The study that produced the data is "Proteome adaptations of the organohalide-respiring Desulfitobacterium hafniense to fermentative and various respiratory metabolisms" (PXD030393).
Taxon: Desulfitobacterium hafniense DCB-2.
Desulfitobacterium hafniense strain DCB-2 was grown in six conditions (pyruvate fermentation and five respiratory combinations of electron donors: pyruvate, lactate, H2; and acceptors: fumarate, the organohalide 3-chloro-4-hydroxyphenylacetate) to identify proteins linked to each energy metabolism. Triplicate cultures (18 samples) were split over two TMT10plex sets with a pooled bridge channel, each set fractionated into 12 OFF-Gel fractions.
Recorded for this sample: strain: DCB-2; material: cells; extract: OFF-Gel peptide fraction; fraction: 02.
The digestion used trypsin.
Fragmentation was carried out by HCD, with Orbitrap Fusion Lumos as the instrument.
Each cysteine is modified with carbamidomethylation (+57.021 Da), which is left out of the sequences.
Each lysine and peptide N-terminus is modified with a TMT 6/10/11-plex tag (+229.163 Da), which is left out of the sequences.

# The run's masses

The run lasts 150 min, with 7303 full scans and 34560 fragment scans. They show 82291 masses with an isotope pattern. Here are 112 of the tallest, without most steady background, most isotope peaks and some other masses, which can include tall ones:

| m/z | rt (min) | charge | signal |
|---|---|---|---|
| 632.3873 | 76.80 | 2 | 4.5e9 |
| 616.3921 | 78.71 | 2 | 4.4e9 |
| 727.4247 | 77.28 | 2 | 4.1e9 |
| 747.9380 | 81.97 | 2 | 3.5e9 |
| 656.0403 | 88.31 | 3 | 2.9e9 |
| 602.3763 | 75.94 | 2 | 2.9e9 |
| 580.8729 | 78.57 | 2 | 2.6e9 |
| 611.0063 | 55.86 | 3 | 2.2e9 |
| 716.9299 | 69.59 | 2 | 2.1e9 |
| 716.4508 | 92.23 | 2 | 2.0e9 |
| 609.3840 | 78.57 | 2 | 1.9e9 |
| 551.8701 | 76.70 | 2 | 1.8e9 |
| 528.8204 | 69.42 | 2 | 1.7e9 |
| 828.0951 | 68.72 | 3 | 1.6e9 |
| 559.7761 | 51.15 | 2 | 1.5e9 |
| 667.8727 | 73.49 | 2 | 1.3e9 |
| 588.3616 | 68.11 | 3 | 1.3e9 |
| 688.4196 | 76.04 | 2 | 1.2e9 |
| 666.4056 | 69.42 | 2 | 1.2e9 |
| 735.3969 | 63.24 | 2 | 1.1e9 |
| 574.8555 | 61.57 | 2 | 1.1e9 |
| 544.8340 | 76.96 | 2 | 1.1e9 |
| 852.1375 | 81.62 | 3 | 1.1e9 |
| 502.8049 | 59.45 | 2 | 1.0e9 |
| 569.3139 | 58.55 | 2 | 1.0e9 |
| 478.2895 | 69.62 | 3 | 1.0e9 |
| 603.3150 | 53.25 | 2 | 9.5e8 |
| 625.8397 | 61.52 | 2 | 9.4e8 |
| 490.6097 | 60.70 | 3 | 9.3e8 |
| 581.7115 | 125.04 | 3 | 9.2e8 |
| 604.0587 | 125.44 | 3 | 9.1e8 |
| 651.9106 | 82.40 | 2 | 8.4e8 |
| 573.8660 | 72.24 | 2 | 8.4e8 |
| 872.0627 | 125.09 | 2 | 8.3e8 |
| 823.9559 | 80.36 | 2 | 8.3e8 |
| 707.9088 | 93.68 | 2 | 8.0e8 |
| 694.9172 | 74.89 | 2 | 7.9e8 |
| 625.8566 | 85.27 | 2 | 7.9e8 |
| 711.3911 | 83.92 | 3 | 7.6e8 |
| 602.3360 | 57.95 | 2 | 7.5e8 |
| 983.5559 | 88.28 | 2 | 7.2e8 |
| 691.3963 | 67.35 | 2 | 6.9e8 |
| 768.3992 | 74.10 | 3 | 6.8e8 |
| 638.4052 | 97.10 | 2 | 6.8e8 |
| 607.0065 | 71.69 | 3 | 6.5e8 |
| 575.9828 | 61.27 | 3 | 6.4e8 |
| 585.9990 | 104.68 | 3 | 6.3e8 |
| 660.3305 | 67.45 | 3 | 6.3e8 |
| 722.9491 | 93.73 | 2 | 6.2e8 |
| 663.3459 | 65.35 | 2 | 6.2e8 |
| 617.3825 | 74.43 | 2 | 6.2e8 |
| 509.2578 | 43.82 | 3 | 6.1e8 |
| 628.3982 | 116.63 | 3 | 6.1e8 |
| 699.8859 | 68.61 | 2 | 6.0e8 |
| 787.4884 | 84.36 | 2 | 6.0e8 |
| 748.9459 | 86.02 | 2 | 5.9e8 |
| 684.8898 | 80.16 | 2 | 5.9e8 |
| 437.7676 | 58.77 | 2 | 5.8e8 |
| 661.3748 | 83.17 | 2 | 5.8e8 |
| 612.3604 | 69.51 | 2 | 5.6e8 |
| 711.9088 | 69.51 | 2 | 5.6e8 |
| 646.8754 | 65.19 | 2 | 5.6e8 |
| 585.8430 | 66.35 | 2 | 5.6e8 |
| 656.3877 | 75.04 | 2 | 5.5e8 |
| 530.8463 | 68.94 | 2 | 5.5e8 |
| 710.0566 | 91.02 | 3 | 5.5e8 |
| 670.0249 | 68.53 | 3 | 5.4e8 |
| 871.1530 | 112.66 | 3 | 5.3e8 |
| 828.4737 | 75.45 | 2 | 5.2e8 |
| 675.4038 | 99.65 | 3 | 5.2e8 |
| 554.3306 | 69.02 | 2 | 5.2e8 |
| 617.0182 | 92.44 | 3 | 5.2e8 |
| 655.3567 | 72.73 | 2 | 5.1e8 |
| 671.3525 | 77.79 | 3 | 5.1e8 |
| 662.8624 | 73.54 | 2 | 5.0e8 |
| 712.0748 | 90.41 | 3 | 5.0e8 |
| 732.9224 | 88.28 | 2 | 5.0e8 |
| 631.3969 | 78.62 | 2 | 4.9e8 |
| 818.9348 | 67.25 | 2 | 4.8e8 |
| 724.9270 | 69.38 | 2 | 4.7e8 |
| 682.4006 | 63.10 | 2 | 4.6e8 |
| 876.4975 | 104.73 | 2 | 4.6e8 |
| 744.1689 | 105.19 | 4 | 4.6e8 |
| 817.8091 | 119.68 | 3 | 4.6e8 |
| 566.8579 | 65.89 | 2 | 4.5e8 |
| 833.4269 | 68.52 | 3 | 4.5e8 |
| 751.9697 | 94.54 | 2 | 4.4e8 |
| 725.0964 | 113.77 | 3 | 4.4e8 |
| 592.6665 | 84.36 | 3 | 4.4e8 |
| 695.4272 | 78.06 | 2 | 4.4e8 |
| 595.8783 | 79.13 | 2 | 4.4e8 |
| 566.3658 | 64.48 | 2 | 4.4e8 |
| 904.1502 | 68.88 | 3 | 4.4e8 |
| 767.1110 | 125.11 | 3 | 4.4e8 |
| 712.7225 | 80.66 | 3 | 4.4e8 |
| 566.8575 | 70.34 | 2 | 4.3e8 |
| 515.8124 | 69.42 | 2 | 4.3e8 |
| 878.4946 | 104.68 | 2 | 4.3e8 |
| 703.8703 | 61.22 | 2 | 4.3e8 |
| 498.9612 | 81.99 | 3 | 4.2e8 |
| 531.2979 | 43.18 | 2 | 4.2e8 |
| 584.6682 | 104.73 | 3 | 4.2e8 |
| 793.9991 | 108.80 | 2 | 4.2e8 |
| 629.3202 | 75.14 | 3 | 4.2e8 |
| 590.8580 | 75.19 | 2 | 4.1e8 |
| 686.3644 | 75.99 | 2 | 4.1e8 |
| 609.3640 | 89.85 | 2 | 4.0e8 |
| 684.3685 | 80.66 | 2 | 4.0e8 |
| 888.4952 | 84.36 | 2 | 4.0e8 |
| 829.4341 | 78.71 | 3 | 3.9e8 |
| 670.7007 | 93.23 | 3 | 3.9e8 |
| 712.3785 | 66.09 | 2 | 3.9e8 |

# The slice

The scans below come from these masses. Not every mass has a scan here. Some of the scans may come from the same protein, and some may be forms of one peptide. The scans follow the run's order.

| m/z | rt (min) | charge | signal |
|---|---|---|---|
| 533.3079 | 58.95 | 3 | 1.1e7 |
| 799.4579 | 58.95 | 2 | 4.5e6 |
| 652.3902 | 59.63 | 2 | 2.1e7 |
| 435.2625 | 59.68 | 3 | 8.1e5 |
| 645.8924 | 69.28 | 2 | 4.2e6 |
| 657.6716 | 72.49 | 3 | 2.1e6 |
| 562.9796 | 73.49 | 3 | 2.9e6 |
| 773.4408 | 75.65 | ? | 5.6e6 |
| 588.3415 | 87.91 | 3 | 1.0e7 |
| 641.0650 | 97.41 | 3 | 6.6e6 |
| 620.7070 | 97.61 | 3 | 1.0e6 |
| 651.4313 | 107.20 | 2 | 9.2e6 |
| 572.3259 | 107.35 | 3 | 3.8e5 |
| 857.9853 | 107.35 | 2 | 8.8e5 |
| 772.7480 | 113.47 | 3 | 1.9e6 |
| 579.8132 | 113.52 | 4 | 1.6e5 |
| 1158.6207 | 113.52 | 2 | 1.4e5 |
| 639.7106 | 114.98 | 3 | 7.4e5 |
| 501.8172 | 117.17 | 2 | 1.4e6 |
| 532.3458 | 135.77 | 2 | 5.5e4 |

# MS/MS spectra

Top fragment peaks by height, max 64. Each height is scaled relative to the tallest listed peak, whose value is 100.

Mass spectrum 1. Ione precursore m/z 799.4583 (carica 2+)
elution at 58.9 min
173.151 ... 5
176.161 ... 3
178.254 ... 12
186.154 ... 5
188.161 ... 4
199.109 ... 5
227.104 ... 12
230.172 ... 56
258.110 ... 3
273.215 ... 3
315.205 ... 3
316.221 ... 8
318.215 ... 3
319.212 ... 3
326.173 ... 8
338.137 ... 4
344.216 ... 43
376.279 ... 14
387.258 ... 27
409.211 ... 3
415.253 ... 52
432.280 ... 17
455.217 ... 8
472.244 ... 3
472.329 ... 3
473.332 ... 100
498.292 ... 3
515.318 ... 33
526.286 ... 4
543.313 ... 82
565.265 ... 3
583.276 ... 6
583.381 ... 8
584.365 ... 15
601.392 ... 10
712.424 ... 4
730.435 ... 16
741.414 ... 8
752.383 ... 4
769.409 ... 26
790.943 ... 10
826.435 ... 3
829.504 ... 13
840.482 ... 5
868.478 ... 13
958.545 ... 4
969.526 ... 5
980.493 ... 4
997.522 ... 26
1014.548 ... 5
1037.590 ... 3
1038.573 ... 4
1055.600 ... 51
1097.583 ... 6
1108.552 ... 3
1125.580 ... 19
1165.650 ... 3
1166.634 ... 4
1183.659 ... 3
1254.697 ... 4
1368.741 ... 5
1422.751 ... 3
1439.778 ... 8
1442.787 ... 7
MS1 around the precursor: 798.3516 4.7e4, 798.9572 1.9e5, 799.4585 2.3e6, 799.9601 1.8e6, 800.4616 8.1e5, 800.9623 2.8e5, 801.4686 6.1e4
Putative IDs:
1. NAQPEVEQPK (0.99)
Protein: Uncharacterized protein (Dhaf_2584, B8FVA2)
Peak identities: 473.332 -> y2, 543.313 -> b3, 230.172 -> whole tag, 415.253 -> b2, 1055.600 -> y7, 344.216 -> b1, 515.318 -> a3, 387.258 -> a2, 997.522 -> b7, 769.409 -> b5, 1125.580 -> b8, 730.435 -> y4, 584.365 -> y3-NH3, 376.279 -> y1, 868.478 -> b6, 829.504 -> y5, 227.104 -> PE internal, 601.392 -> y3, 790.943 -> p-NH3^2, 316.221 -> a1, 326.173 -> PEV internal, 741.414 -> a5, 583.381 -> y3-H2O, 455.217 -> PEVE internal, 583.276 -> PEVEQ internal, 1097.583 -> a8, 840.482 -> a6, 969.526 -> a7, 199.109 -> PE-CO internal, 980.493 -> b7-NH3, 1254.697 -> y9, 712.424 -> y4-H2O, 958.545 -> y6, 1038.573 -> y7-NH3, 526.286 -> b3-NH3, 752.383 -> b5-NH3, 1166.634 -> y8-NH3, 1183.659 -> y8, 1108.552 -> b8-NH3, 1037.590 -> y7-H2O, 1165.650 -> y8-H2O, 258.110 -> EQ internal

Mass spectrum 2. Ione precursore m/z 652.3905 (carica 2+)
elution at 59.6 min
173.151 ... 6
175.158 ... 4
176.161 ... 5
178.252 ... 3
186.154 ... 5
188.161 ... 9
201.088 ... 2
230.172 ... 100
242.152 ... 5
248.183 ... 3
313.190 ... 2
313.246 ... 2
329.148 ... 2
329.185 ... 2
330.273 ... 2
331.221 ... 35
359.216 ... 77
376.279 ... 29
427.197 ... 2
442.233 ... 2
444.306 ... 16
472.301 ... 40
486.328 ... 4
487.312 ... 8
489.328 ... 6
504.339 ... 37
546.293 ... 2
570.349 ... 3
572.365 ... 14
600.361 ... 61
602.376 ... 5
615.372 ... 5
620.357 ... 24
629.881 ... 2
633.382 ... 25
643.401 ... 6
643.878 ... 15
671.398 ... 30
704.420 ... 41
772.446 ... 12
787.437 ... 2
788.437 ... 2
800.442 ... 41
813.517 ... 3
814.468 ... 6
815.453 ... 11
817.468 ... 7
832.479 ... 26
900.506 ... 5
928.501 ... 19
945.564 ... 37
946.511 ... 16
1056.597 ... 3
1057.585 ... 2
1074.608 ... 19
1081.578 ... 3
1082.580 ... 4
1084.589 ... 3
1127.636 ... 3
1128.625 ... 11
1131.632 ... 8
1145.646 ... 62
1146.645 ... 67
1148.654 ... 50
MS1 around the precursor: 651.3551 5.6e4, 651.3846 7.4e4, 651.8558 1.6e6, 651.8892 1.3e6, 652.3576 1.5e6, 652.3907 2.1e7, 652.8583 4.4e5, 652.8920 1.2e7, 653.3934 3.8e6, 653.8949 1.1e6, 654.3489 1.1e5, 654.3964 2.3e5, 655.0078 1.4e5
Putative IDs:
1. ELQAEQK (0.99)
Protein: Uncharacterized protein (Dhaf_2216, B8FSN8)
Peak identities: 230.172 -> whole tag, 359.216 -> b1, 600.361 -> b3, 800.442 -> b5, 704.420 -> y4, 472.301 -> b2, 504.339 -> y2, 945.564 -> y6, 331.221 -> a1, 671.398 -> b4, 376.279 -> y1, 832.479 -> y5, 633.382 -> y3, 928.501 -> b6, 444.306 -> a2, 643.878 -> p-NH3^2, 572.365 -> a3, 772.446 -> a5, 815.453 -> y5-NH3, 487.312 -> y2-NH3, 643.401 -> a4, 814.468 -> y5-H2O, 900.506 -> a6, 615.372 -> y3-H2O, 242.152 -> LQ internal, 486.328 -> y2-H2O, 201.088 -> AE internal, 442.233 -> LQAE internal, 313.190 -> LQA internal, 329.148 -> QAE internal

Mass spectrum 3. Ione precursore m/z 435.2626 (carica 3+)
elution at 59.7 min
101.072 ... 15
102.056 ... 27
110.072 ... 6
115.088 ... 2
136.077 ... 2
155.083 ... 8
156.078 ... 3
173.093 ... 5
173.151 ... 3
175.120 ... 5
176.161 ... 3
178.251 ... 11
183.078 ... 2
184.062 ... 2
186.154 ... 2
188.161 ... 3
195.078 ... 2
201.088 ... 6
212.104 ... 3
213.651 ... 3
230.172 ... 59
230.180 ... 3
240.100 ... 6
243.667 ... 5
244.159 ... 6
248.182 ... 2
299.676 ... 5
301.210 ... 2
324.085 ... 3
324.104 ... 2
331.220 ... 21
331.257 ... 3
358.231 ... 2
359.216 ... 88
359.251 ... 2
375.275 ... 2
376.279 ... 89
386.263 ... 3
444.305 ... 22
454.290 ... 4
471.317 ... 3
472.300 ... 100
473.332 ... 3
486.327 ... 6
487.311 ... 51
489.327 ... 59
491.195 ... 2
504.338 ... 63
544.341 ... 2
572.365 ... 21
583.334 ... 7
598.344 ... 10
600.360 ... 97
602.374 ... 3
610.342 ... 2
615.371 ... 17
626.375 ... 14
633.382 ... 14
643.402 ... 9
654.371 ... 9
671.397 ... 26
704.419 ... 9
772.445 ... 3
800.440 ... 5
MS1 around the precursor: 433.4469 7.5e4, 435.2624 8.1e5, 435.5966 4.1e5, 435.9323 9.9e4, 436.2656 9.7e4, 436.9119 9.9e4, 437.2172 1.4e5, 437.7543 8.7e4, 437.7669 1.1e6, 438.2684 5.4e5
Same neutral mass as scan 2, in a different charge state and at about the same time. Shared peaks include scan 2's b2, b3, b4, b5, y1, y2, y3 and y4.
Putative IDs:
1. ELQAEQK (0.99)
Protein: Uncharacterized protein (Dhaf_2216, B8FSN8)
Peak identities: 472.300 -> b2, 600.360 -> b3, 376.279 -> y1, 359.216 -> b1, 504.338 -> y2, 230.172 -> whole tag, 487.311 -> y2-NH3, 102.056 -> E immonium, 671.397 -> b4, 444.305 -> a2, 331.220 -> a1, 572.365 -> a3, 615.371 -> y3-H2O, 101.072 -> Q immonium, 633.382 -> y3, 643.402 -> a4, 654.371 -> b4-NH3, 704.419 -> y4, 583.334 -> b3-NH3, 201.088 -> AE internal, 486.327 -> y2-H2O, 244.159 -> y2-NH3^2, 173.093 -> AE-CO internal, 800.440 -> b5, 454.290 -> b2-H2O, 772.445 -> a5, 183.078 -> AE-H2O internal, 359.251 -> y1-NH3

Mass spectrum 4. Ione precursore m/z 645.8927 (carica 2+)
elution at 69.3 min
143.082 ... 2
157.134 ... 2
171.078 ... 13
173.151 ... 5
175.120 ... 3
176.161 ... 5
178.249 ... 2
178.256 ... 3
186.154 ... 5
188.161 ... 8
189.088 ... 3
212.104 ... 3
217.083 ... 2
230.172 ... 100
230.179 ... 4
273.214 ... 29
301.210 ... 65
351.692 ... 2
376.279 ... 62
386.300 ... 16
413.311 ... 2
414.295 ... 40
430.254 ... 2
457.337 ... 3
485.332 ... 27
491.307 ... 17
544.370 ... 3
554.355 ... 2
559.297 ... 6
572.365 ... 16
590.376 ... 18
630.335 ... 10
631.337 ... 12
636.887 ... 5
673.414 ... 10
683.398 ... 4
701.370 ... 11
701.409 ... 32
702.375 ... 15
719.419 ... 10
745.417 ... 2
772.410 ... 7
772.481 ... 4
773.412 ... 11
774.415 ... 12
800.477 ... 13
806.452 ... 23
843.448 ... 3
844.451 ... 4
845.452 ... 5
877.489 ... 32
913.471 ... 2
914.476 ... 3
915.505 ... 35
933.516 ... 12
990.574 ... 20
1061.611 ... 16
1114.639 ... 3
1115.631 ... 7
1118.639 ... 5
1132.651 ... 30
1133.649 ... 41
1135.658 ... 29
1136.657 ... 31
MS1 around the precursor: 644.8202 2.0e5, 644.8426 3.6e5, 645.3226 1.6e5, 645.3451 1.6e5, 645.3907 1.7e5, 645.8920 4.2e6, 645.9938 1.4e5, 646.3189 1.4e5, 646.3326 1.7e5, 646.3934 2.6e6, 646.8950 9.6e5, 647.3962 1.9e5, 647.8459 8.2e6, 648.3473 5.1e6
Putative IDs:
1. AIASEVDK (0.99)
Protein: CRISPR-associated HD domain protein (Dhaf_2186, B8FSK9)
Peak identities: 230.172 -> whole tag, 301.210 -> b1, 376.279 -> y1, 414.295 -> b2, 915.505 -> b7, 701.409 -> b5, 877.489 -> y6, 273.214 -> a1, 485.332 -> b3, 806.452 -> y5, 990.574 -> y7, 590.376 -> y3, 491.307 -> y2, 572.365 -> b4, 386.300 -> a2, 800.477 -> b6, 719.419 -> y4, 673.414 -> a5, 636.887 -> p-H2O^2, 683.398 -> b5-H2O, 772.481 -> a6, 544.370 -> a4, 457.337 -> a3, 189.088 -> SE-CO internal, 554.355 -> b4-H2O, 217.083 -> SE internal

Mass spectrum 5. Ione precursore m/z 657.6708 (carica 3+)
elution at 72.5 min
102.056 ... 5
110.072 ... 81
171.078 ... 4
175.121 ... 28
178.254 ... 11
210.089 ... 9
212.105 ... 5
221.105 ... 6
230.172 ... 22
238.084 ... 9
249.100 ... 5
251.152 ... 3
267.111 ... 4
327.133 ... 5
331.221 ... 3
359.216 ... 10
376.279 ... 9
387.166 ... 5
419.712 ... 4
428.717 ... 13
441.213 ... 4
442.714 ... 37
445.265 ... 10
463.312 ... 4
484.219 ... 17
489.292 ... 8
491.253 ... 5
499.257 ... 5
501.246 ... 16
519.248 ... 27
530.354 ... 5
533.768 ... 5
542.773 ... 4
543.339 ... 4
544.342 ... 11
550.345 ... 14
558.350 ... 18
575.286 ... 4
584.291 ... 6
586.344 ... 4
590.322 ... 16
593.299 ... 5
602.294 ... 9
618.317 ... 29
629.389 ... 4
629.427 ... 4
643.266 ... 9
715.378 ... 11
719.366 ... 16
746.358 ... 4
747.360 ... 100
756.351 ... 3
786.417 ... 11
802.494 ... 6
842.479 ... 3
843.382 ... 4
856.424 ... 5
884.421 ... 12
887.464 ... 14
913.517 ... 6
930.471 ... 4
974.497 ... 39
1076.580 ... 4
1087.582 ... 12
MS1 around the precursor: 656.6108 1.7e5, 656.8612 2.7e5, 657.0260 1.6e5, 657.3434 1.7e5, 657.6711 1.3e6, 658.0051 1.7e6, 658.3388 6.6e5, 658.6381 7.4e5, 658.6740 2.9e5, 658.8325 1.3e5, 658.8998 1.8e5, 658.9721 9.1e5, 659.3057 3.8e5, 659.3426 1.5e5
Putative IDs:
1. ECVEHLSTALTPNDR (0.99)
Protein: CRISPR-associated HD domain protein (Dhaf_2186, B8FSK9)
Peak identities: 747.360 -> b4, 110.072 -> H immonium, 974.497 -> y9, 442.714 -> b5^2, 618.317 -> b3, 175.121 -> y1, 519.248 -> b2, 230.172 -> whole tag, 484.219 -> y4-NH3, 501.246 -> y4, 719.366 -> a4, 590.322 -> a3, 887.464 -> y8, 1087.582 -> y10, 884.421 -> b5, 786.417 -> y7, 715.378 -> y6, 359.216 -> b1, 602.294 -> y5, 584.291 -> b8-H2O^2, 499.257 -> b6^2, 533.768 -> b7-H2O^2, 593.299 -> b8^2, 102.056 -> E immonium, 327.133 -> PND internal, 212.105 -> PN internal, 491.253 -> a2, 249.100 -> EH-H2O internal, 387.166 -> y3-NH3, 856.424 -> a5, 267.111 -> EH internal, 542.773 -> b7^2, 331.221 -> a1, 251.152 -> HL internal

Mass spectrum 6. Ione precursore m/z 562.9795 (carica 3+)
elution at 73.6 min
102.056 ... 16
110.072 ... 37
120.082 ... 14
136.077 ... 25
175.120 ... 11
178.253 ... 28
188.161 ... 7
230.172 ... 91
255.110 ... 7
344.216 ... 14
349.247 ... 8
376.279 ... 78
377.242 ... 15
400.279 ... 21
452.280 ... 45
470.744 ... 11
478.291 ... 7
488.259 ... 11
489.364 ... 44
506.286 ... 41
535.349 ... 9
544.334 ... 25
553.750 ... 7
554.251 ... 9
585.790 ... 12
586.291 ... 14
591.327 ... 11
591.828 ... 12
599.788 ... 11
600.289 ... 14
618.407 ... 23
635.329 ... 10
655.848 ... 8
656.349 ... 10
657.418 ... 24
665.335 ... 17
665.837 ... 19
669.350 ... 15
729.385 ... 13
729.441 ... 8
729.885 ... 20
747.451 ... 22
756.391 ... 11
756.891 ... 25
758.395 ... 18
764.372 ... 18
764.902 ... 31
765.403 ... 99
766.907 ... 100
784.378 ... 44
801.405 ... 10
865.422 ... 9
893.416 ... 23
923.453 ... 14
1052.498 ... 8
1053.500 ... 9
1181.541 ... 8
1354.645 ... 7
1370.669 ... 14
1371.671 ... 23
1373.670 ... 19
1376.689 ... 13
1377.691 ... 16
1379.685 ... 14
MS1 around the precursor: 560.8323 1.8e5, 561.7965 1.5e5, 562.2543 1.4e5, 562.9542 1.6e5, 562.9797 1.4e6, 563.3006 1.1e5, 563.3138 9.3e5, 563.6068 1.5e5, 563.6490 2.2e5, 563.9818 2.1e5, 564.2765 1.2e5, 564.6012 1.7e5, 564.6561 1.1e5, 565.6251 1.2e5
Putative IDs:
1. FEYDREEIK (0.99)
Protein: CRISPR-associated HD domain protein (Dhaf_2186, B8FSK9)
Peak identities: 230.172 -> whole tag, 376.279 -> y1, 452.280 -> y5^2, 784.378 -> b4, 489.364 -> y2, 506.286 -> b2, 136.077 -> Y immonium, 618.407 -> y3, 747.451 -> y4, 102.056 -> E immonium, 377.242 -> b1, 669.350 -> b3, 120.082 -> F immonium, 600.289 -> b7^2 isotope, 923.453 -> b5-NH3, 591.828 -> y7^2 isotope, 470.744 -> b5^2, 591.327 -> y7^2, 599.788 -> b7^2, 656.349 -> y8^2 isotope, 1053.500 -> b6-NH3 isotope, 655.848 -> y8^2, 349.247 -> a1, 1181.541 -> b7-NH3, 729.441 -> y4-H2O, 1052.498 -> b6-NH3, 478.291 -> a2

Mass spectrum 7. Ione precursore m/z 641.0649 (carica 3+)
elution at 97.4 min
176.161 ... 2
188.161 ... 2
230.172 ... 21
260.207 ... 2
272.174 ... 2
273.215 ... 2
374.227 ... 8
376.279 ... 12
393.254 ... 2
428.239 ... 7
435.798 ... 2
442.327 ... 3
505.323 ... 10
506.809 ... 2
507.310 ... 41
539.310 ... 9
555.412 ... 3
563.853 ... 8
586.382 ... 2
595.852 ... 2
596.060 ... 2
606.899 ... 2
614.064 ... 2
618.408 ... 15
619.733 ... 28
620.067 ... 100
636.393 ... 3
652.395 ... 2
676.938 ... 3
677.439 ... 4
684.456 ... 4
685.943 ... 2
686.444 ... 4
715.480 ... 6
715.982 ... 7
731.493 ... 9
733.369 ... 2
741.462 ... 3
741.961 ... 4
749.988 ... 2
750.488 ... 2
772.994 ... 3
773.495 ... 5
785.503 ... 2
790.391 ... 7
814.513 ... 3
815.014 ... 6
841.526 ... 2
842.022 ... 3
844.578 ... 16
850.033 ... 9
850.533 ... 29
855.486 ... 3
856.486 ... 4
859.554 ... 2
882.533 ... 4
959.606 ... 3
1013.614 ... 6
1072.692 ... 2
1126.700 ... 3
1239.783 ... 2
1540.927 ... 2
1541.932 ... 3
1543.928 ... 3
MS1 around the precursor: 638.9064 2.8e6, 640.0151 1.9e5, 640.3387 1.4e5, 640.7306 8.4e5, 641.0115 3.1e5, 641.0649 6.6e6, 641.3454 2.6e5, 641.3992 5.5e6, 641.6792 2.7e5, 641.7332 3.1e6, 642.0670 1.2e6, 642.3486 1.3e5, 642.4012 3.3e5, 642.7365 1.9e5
Putative IDs:
1. M[Oxidation]DKLDIILEK (0.99)
Protein: Uncharacterized protein (Dhaf_2216, B8FSN8)
Peak identities: 619.733 -> p-CH4SO^3, 230.172 -> whole tag, 844.578 -> y5, 618.408 -> y3, 376.279 -> y1, 505.323 -> y2, 539.310 -> b5^2, 731.493 -> y4, 715.982 -> y8^2 isotope, 428.239 -> b2-CH4SO, 715.480 -> y8^2, 1013.614 -> b5-CH4SO, 959.606 -> y6, 1126.700 -> b6-CH4SO, 772.994 -> y9^2, 1072.692 -> y7, 595.852 -> b6^2, 1239.783 -> b7-CH4SO, 652.395 -> b7^2, 785.503 -> b3-CH4SO

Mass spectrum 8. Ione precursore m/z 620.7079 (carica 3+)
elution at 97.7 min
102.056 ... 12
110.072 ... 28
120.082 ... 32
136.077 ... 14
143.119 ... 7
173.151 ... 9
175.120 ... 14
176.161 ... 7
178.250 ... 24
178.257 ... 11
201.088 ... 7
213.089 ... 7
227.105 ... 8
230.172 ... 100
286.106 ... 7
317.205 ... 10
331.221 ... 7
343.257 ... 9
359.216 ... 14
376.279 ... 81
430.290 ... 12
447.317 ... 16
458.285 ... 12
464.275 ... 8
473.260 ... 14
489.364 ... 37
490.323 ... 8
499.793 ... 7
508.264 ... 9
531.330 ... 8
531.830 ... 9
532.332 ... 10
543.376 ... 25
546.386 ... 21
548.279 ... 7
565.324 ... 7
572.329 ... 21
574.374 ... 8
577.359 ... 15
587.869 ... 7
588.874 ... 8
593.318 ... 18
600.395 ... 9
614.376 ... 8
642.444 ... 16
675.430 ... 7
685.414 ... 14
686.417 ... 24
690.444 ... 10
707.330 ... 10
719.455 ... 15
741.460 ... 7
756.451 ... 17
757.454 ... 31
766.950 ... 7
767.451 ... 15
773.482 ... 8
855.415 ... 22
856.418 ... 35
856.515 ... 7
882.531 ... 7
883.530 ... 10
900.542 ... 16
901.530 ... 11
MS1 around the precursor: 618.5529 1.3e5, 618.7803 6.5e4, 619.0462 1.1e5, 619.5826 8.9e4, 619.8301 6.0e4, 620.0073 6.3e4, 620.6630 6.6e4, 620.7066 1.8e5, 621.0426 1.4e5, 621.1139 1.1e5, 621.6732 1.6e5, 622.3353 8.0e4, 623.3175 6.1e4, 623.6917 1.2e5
Putative IDs:
1. LAYLTAPPEEVAK (0.95)
Protein: Beta-lactamase domain protein (Dhaf_4526, B8FWM9)
Peak identities: 230.172 -> whole tag, 376.279 -> y1, 546.386 -> y3, 447.317 -> y2, 577.359 -> b3, 136.077 -> Y immonium, 430.290 -> y2-NH3, 102.056 -> E immonium, 901.530 -> y6, 690.444 -> b4, 343.257 -> b1, 773.482 -> b5-H2O, 499.793 -> y7^2, 675.430 -> y4
Likely interfering peptide: SLIVNGSIETELK/3 at m/z 621.05, with 489.364 -> y2, 543.376 -> b3, 642.444 -> b4, 719.455 -> y4, 900.542 -> b7

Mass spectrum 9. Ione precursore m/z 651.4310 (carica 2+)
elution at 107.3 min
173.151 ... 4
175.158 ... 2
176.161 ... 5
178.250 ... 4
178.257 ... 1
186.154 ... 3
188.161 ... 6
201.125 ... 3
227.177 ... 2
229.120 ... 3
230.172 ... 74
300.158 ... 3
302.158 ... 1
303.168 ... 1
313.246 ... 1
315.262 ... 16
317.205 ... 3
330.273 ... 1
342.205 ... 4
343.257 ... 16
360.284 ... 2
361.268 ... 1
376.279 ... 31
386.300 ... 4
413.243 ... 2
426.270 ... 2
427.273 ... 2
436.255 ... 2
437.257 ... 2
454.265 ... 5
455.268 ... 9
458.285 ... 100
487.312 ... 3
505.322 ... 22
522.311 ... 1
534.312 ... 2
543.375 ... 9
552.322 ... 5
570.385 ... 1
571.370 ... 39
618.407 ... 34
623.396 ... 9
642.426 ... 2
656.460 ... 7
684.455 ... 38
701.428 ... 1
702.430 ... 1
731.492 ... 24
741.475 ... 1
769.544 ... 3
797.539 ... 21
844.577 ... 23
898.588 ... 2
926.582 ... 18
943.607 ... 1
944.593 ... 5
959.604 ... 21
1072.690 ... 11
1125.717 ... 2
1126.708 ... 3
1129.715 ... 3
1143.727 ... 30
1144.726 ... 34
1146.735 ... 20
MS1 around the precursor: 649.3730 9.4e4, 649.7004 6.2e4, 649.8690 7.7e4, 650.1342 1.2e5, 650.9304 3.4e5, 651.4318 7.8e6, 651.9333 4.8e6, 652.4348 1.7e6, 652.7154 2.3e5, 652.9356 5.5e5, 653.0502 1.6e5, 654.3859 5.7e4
Against scan 7, this peptide measures about 619.33 Da lighter. Recurring here: scan 7's y1, y2, y3, y4, y5 and y6.
Putative IDs:
1. LDIILEK (0.99)
Protein: Uncharacterized protein (Dhaf_2216, B8FSN8)
Peak identities: 458.285 -> b2, 230.172 -> whole tag, 571.370 -> b3, 684.455 -> b4, 618.407 -> y3, 376.279 -> y1, 731.492 -> y4, 844.577 -> y5, 505.322 -> y2, 959.604 -> y6, 797.539 -> b5, 926.582 -> b6, 315.262 -> a1, 343.257 -> b1, 543.375 -> a3, 656.460 -> a4, 342.205 -> DII internal, 229.120 -> DI internal, 769.544 -> a5, 201.125 -> DI-CO internal, 487.312 -> y2-H2O, 642.426 -> p-H2O^2, 898.588 -> a6, 227.177 -> II internal

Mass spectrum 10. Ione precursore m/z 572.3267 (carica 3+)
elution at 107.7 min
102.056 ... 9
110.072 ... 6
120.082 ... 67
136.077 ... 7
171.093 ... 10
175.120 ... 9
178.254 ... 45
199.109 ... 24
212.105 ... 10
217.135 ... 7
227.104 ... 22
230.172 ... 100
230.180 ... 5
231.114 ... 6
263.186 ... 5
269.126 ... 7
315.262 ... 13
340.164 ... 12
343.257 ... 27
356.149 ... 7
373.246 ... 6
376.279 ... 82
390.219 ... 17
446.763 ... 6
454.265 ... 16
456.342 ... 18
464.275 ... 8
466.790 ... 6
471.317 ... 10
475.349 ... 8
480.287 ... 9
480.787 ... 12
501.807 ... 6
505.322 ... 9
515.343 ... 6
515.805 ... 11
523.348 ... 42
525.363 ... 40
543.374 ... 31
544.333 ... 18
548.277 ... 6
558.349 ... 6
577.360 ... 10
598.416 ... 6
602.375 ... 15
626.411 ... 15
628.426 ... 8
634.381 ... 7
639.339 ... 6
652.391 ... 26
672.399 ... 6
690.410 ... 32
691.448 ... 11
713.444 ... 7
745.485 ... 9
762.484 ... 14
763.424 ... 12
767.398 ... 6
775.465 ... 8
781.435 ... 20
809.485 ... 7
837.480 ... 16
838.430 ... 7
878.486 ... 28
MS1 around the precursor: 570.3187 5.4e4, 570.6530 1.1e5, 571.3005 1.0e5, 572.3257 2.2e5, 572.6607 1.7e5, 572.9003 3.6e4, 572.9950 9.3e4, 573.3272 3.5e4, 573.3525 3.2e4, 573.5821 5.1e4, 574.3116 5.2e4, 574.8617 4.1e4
Putative IDs:
1. ILSM[Oxidation]FPEEFK (0.99)
Protein: Colicin V production protein (Dhaf_4939, B8G0J7)
Peak identities: 230.172 -> whole tag, 376.279 -> y1, 120.082 -> F immonium, 523.348 -> y2, 525.363 -> b3-H2O, 690.410 -> b4, 543.374 -> b3, 878.486 -> y5, 343.257 -> b1, 652.391 -> y3, 199.109 -> PE-CO internal, 227.104 -> PE internal, 781.435 -> y4, 456.342 -> b2, 837.480 -> b5, 626.411 -> b4-CH4SO, 315.262 -> a1, 763.424 -> y4-H2O, 102.056 -> E immonium, 356.149 -> PEE internal, 634.381 -> y3-H2O, 809.485 -> a5, 672.399 -> b4-H2O

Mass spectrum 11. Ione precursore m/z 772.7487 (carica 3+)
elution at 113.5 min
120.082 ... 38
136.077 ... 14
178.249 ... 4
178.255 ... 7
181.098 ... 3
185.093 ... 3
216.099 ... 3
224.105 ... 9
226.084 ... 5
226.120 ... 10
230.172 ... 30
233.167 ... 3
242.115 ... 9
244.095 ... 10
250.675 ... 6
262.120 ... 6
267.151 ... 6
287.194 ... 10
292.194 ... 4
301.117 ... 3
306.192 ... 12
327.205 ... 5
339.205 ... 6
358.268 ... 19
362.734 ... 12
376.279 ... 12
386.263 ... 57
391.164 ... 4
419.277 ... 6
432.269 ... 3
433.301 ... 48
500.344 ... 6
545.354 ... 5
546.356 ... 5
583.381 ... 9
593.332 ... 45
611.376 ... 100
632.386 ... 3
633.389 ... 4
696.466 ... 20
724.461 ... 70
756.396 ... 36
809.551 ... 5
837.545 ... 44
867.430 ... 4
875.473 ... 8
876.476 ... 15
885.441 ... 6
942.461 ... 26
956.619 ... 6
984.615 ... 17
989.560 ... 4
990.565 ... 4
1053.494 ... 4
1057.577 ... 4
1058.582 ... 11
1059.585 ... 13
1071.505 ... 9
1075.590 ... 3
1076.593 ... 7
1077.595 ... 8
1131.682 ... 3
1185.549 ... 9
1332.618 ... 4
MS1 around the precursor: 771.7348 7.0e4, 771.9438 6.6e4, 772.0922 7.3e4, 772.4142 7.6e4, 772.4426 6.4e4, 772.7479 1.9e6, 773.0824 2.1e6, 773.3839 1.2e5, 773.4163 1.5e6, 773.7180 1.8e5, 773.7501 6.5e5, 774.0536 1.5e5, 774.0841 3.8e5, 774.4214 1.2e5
Putative IDs:
1. GVPQILFFNEGEYCGK (0.99)
Protein: Thioredoxin domain protein (Dhaf_0859, B8FX36)
Peak identities: 611.376 -> b4, 724.461 -> b5, 386.263 -> b2, 433.301 -> y2, 593.332 -> y3, 837.545 -> b6, 120.082 -> F immonium, 756.396 -> y4, 230.172 -> whole tag, 942.461 -> y6, 696.466 -> a5, 358.268 -> a2, 984.615 -> b7, 136.077 -> Y immonium, 376.279 -> y1, 287.194 -> b1, 226.120 -> PQ internal, 244.095 -> NE internal, 583.381 -> a4, 1185.549 -> y8, 1071.505 -> y7, 885.441 -> y5, 956.619 -> a7, 262.120 -> FN internal, 339.205 -> PQI internal, 809.551 -> a6, 226.084 -> NE-H2O internal, 1332.618 -> y9, 1053.494 -> y7-H2O, 867.430 -> y5-H2O, 391.164 -> FNE internal, 301.117 -> NEG internal, 216.099 -> NE-CO internal, 1131.682 -> b8

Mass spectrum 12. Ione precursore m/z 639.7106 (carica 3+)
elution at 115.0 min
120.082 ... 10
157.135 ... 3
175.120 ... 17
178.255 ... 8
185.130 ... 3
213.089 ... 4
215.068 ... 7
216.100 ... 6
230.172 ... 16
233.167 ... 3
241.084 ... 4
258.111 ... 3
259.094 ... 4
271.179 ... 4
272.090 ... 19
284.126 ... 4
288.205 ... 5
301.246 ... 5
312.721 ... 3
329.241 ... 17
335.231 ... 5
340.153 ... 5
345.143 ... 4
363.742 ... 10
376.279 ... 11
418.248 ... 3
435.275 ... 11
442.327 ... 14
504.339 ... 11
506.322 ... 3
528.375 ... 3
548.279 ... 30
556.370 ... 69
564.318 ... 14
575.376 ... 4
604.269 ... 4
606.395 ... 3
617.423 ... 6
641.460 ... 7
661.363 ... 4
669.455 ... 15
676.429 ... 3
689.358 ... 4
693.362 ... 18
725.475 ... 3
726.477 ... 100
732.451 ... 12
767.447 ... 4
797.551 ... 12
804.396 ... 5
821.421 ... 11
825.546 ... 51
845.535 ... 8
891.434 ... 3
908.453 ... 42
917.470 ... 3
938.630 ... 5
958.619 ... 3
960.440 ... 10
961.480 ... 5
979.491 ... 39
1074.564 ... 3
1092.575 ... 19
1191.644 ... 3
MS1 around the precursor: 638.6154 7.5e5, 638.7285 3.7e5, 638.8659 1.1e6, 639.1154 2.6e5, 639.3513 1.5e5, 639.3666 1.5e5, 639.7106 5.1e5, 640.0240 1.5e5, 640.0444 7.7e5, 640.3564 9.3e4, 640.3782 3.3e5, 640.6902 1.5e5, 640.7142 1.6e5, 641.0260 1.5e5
Putative IDs:
1. VINIGVLASQEEFIR (0.99)
Protein: Glutamate mutase sigma subunit (glmS, Q24SG7)
Peak identities: 726.477 -> b5, 556.370 -> b3, 825.546 -> b6, 908.453 -> y7, 979.491 -> y8, 1092.575 -> y9, 693.362 -> y5, 329.241 -> b1, 175.120 -> y1, 230.172 -> whole tag, 669.455 -> b4, 442.327 -> b2, 564.318 -> y4, 797.551 -> a6, 435.275 -> y3, 821.421 -> y6, 120.082 -> F immonium, 641.460 -> a4, 216.100 -> SQ internal, 804.396 -> y6-NH3, 961.480 -> y8-H2O, 938.630 -> b7, 301.246 -> a1, 288.205 -> y2, 271.179 -> y2-NH3, 259.094 -> EE internal, 345.143 -> SQE internal, 241.084 -> EE-H2O internal, 185.130 -> LA internal, 1191.644 -> y10, 418.248 -> y3-NH3, 1074.564 -> y9-H2O, 528.375 -> a3, 157.135 -> LA-CO internal, 258.111 -> QE internal, 891.434 -> y7-NH3

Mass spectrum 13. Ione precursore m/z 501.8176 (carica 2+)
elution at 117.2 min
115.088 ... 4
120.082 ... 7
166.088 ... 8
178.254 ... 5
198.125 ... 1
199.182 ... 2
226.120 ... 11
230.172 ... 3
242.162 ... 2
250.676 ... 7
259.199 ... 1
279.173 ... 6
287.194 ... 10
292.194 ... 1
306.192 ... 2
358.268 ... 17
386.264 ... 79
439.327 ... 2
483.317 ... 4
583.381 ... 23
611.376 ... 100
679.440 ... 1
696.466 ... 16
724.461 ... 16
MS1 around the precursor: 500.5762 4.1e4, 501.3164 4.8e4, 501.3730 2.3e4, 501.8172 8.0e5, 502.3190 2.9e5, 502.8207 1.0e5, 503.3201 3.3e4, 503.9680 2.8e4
Relative to scan 11, the neutral mass is about 1313.60 Da lighter. Recurring here: that scan's b1, b2, b4 and b5.
Putative IDs:
1. GVPQILF (0.99)
Protein: Thioredoxin domain protein (Dhaf_0859, B8FX36)
Peak identities: 611.376 -> b4, 386.264 -> b2, 583.381 -> a4, 358.268 -> a2, 696.466 -> a5, 724.461 -> b5, 226.120 -> PQ internal, 287.194 -> b1, 166.088 -> y1, 120.082 -> F immonium, 279.173 -> y2, 483.317 -> b3, 230.172 -> whole tag, 259.199 -> a1, 198.125 -> PQ-CO internal

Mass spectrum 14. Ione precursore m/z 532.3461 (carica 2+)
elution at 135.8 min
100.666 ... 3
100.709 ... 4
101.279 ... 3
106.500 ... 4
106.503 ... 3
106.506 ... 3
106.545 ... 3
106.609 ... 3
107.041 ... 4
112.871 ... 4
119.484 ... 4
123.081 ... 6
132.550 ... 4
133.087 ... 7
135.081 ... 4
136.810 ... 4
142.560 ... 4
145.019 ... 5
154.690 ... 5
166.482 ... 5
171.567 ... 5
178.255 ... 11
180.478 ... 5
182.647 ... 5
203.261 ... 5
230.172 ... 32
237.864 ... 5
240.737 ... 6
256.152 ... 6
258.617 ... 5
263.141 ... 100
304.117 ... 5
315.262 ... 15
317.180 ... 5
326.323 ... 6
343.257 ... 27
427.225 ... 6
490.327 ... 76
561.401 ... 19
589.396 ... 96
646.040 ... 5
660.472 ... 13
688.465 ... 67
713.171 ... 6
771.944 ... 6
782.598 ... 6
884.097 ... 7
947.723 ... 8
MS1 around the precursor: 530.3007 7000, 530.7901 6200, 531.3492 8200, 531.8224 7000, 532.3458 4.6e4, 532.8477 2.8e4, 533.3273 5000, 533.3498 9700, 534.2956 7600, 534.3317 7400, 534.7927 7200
Putative IDs:
1. IFVVLPF (0.85)
2. other (0.15)
Protein: CRISPR-associated HD domain protein (Dhaf_2186, B8FSK9)
Peak identities: 263.141 -> y2, 589.396 -> b3, 490.327 -> b2, 688.465 -> b4, 230.172 -> whole tag, 343.257 -> b1, 561.401 -> a3, 315.262 -> a1, 660.472 -> a4

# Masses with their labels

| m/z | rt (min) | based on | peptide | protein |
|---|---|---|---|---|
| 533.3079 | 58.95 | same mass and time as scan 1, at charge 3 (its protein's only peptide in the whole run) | NAQPEVEQPK | Uncharacterized protein (B8FVA2) (rests on one peptide) |
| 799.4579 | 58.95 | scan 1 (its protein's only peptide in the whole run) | NAQPEVEQPK | Uncharacterized protein (B8FVA2) (rests on one peptide) |
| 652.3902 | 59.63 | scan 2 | ELQAEQK | Uncharacterized protein (B8FSN8) |
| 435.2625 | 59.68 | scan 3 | ELQAEQK | Uncharacterized protein (B8FSN8) |
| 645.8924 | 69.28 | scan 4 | AIASEVDK | CRISPR-associated HD domain protein (B8FSK9) |
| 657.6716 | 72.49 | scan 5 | ECVEHLSTALTPNDR | CRISPR-associated HD domain protein (B8FSK9) |
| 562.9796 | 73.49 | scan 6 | FEYDREEIK | CRISPR-associated HD domain protein (B8FSK9) |
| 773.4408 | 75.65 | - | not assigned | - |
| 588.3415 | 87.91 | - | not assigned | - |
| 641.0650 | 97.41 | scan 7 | M[Oxidation]DKLDIILEK | Uncharacterized protein (B8FSN8) |
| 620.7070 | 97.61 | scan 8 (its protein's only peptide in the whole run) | LAYLTAPPEEVAK | Beta-lactamase domain protein (B8FWM9) (rests on one peptide) |
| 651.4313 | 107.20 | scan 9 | LDIILEK | Uncharacterized protein (B8FSN8) |
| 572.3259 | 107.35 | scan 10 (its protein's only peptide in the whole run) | ILSM[Oxidation]FPEEFK | Colicin V production protein (B8G0J7) (rests on one peptide) |
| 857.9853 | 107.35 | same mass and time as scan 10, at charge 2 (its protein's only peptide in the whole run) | ILSM[Oxidation]FPEEFK | Colicin V production protein (B8G0J7) (rests on one peptide) |
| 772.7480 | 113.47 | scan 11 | GVPQILFFNEGEYCGK | Thioredoxin domain protein (B8FX36) |
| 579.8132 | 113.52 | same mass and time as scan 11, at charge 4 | GVPQILFFNEGEYCGK | Thioredoxin domain protein (B8FX36) |
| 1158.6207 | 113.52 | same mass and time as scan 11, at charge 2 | GVPQILFFNEGEYCGK | Thioredoxin domain protein (B8FX36) |
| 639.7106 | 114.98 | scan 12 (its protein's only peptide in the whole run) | VINIGVLASQEEFIR | glmS (rests on one peptide) |
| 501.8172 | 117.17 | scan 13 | GVPQILF | Thioredoxin domain protein (B8FX36) |
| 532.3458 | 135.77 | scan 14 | IFVVLPF | CRISPR-associated HD domain protein (B8FSK9) |

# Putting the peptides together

- Scans 2, 3, 7 and 9: 3 peptides of Uncharacterized protein (Dhaf_2216, B8FSN8). These scans cover residues 1-10 and 27-33 of its 80 residues.
- Scans 4, 5, 6 and 14: 4 peptides of CRISPR-associated HD domain protein (Dhaf_2186, B8FSK9). These scans cover residues 130-137, 154-162, 276-282 and 490-504 of its 729 residues.
- Scans 11 and 13: 2 peptides of Thioredoxin domain protein (Dhaf_0859, B8FX36). These scans cover residues 73-88 of its 107 residues.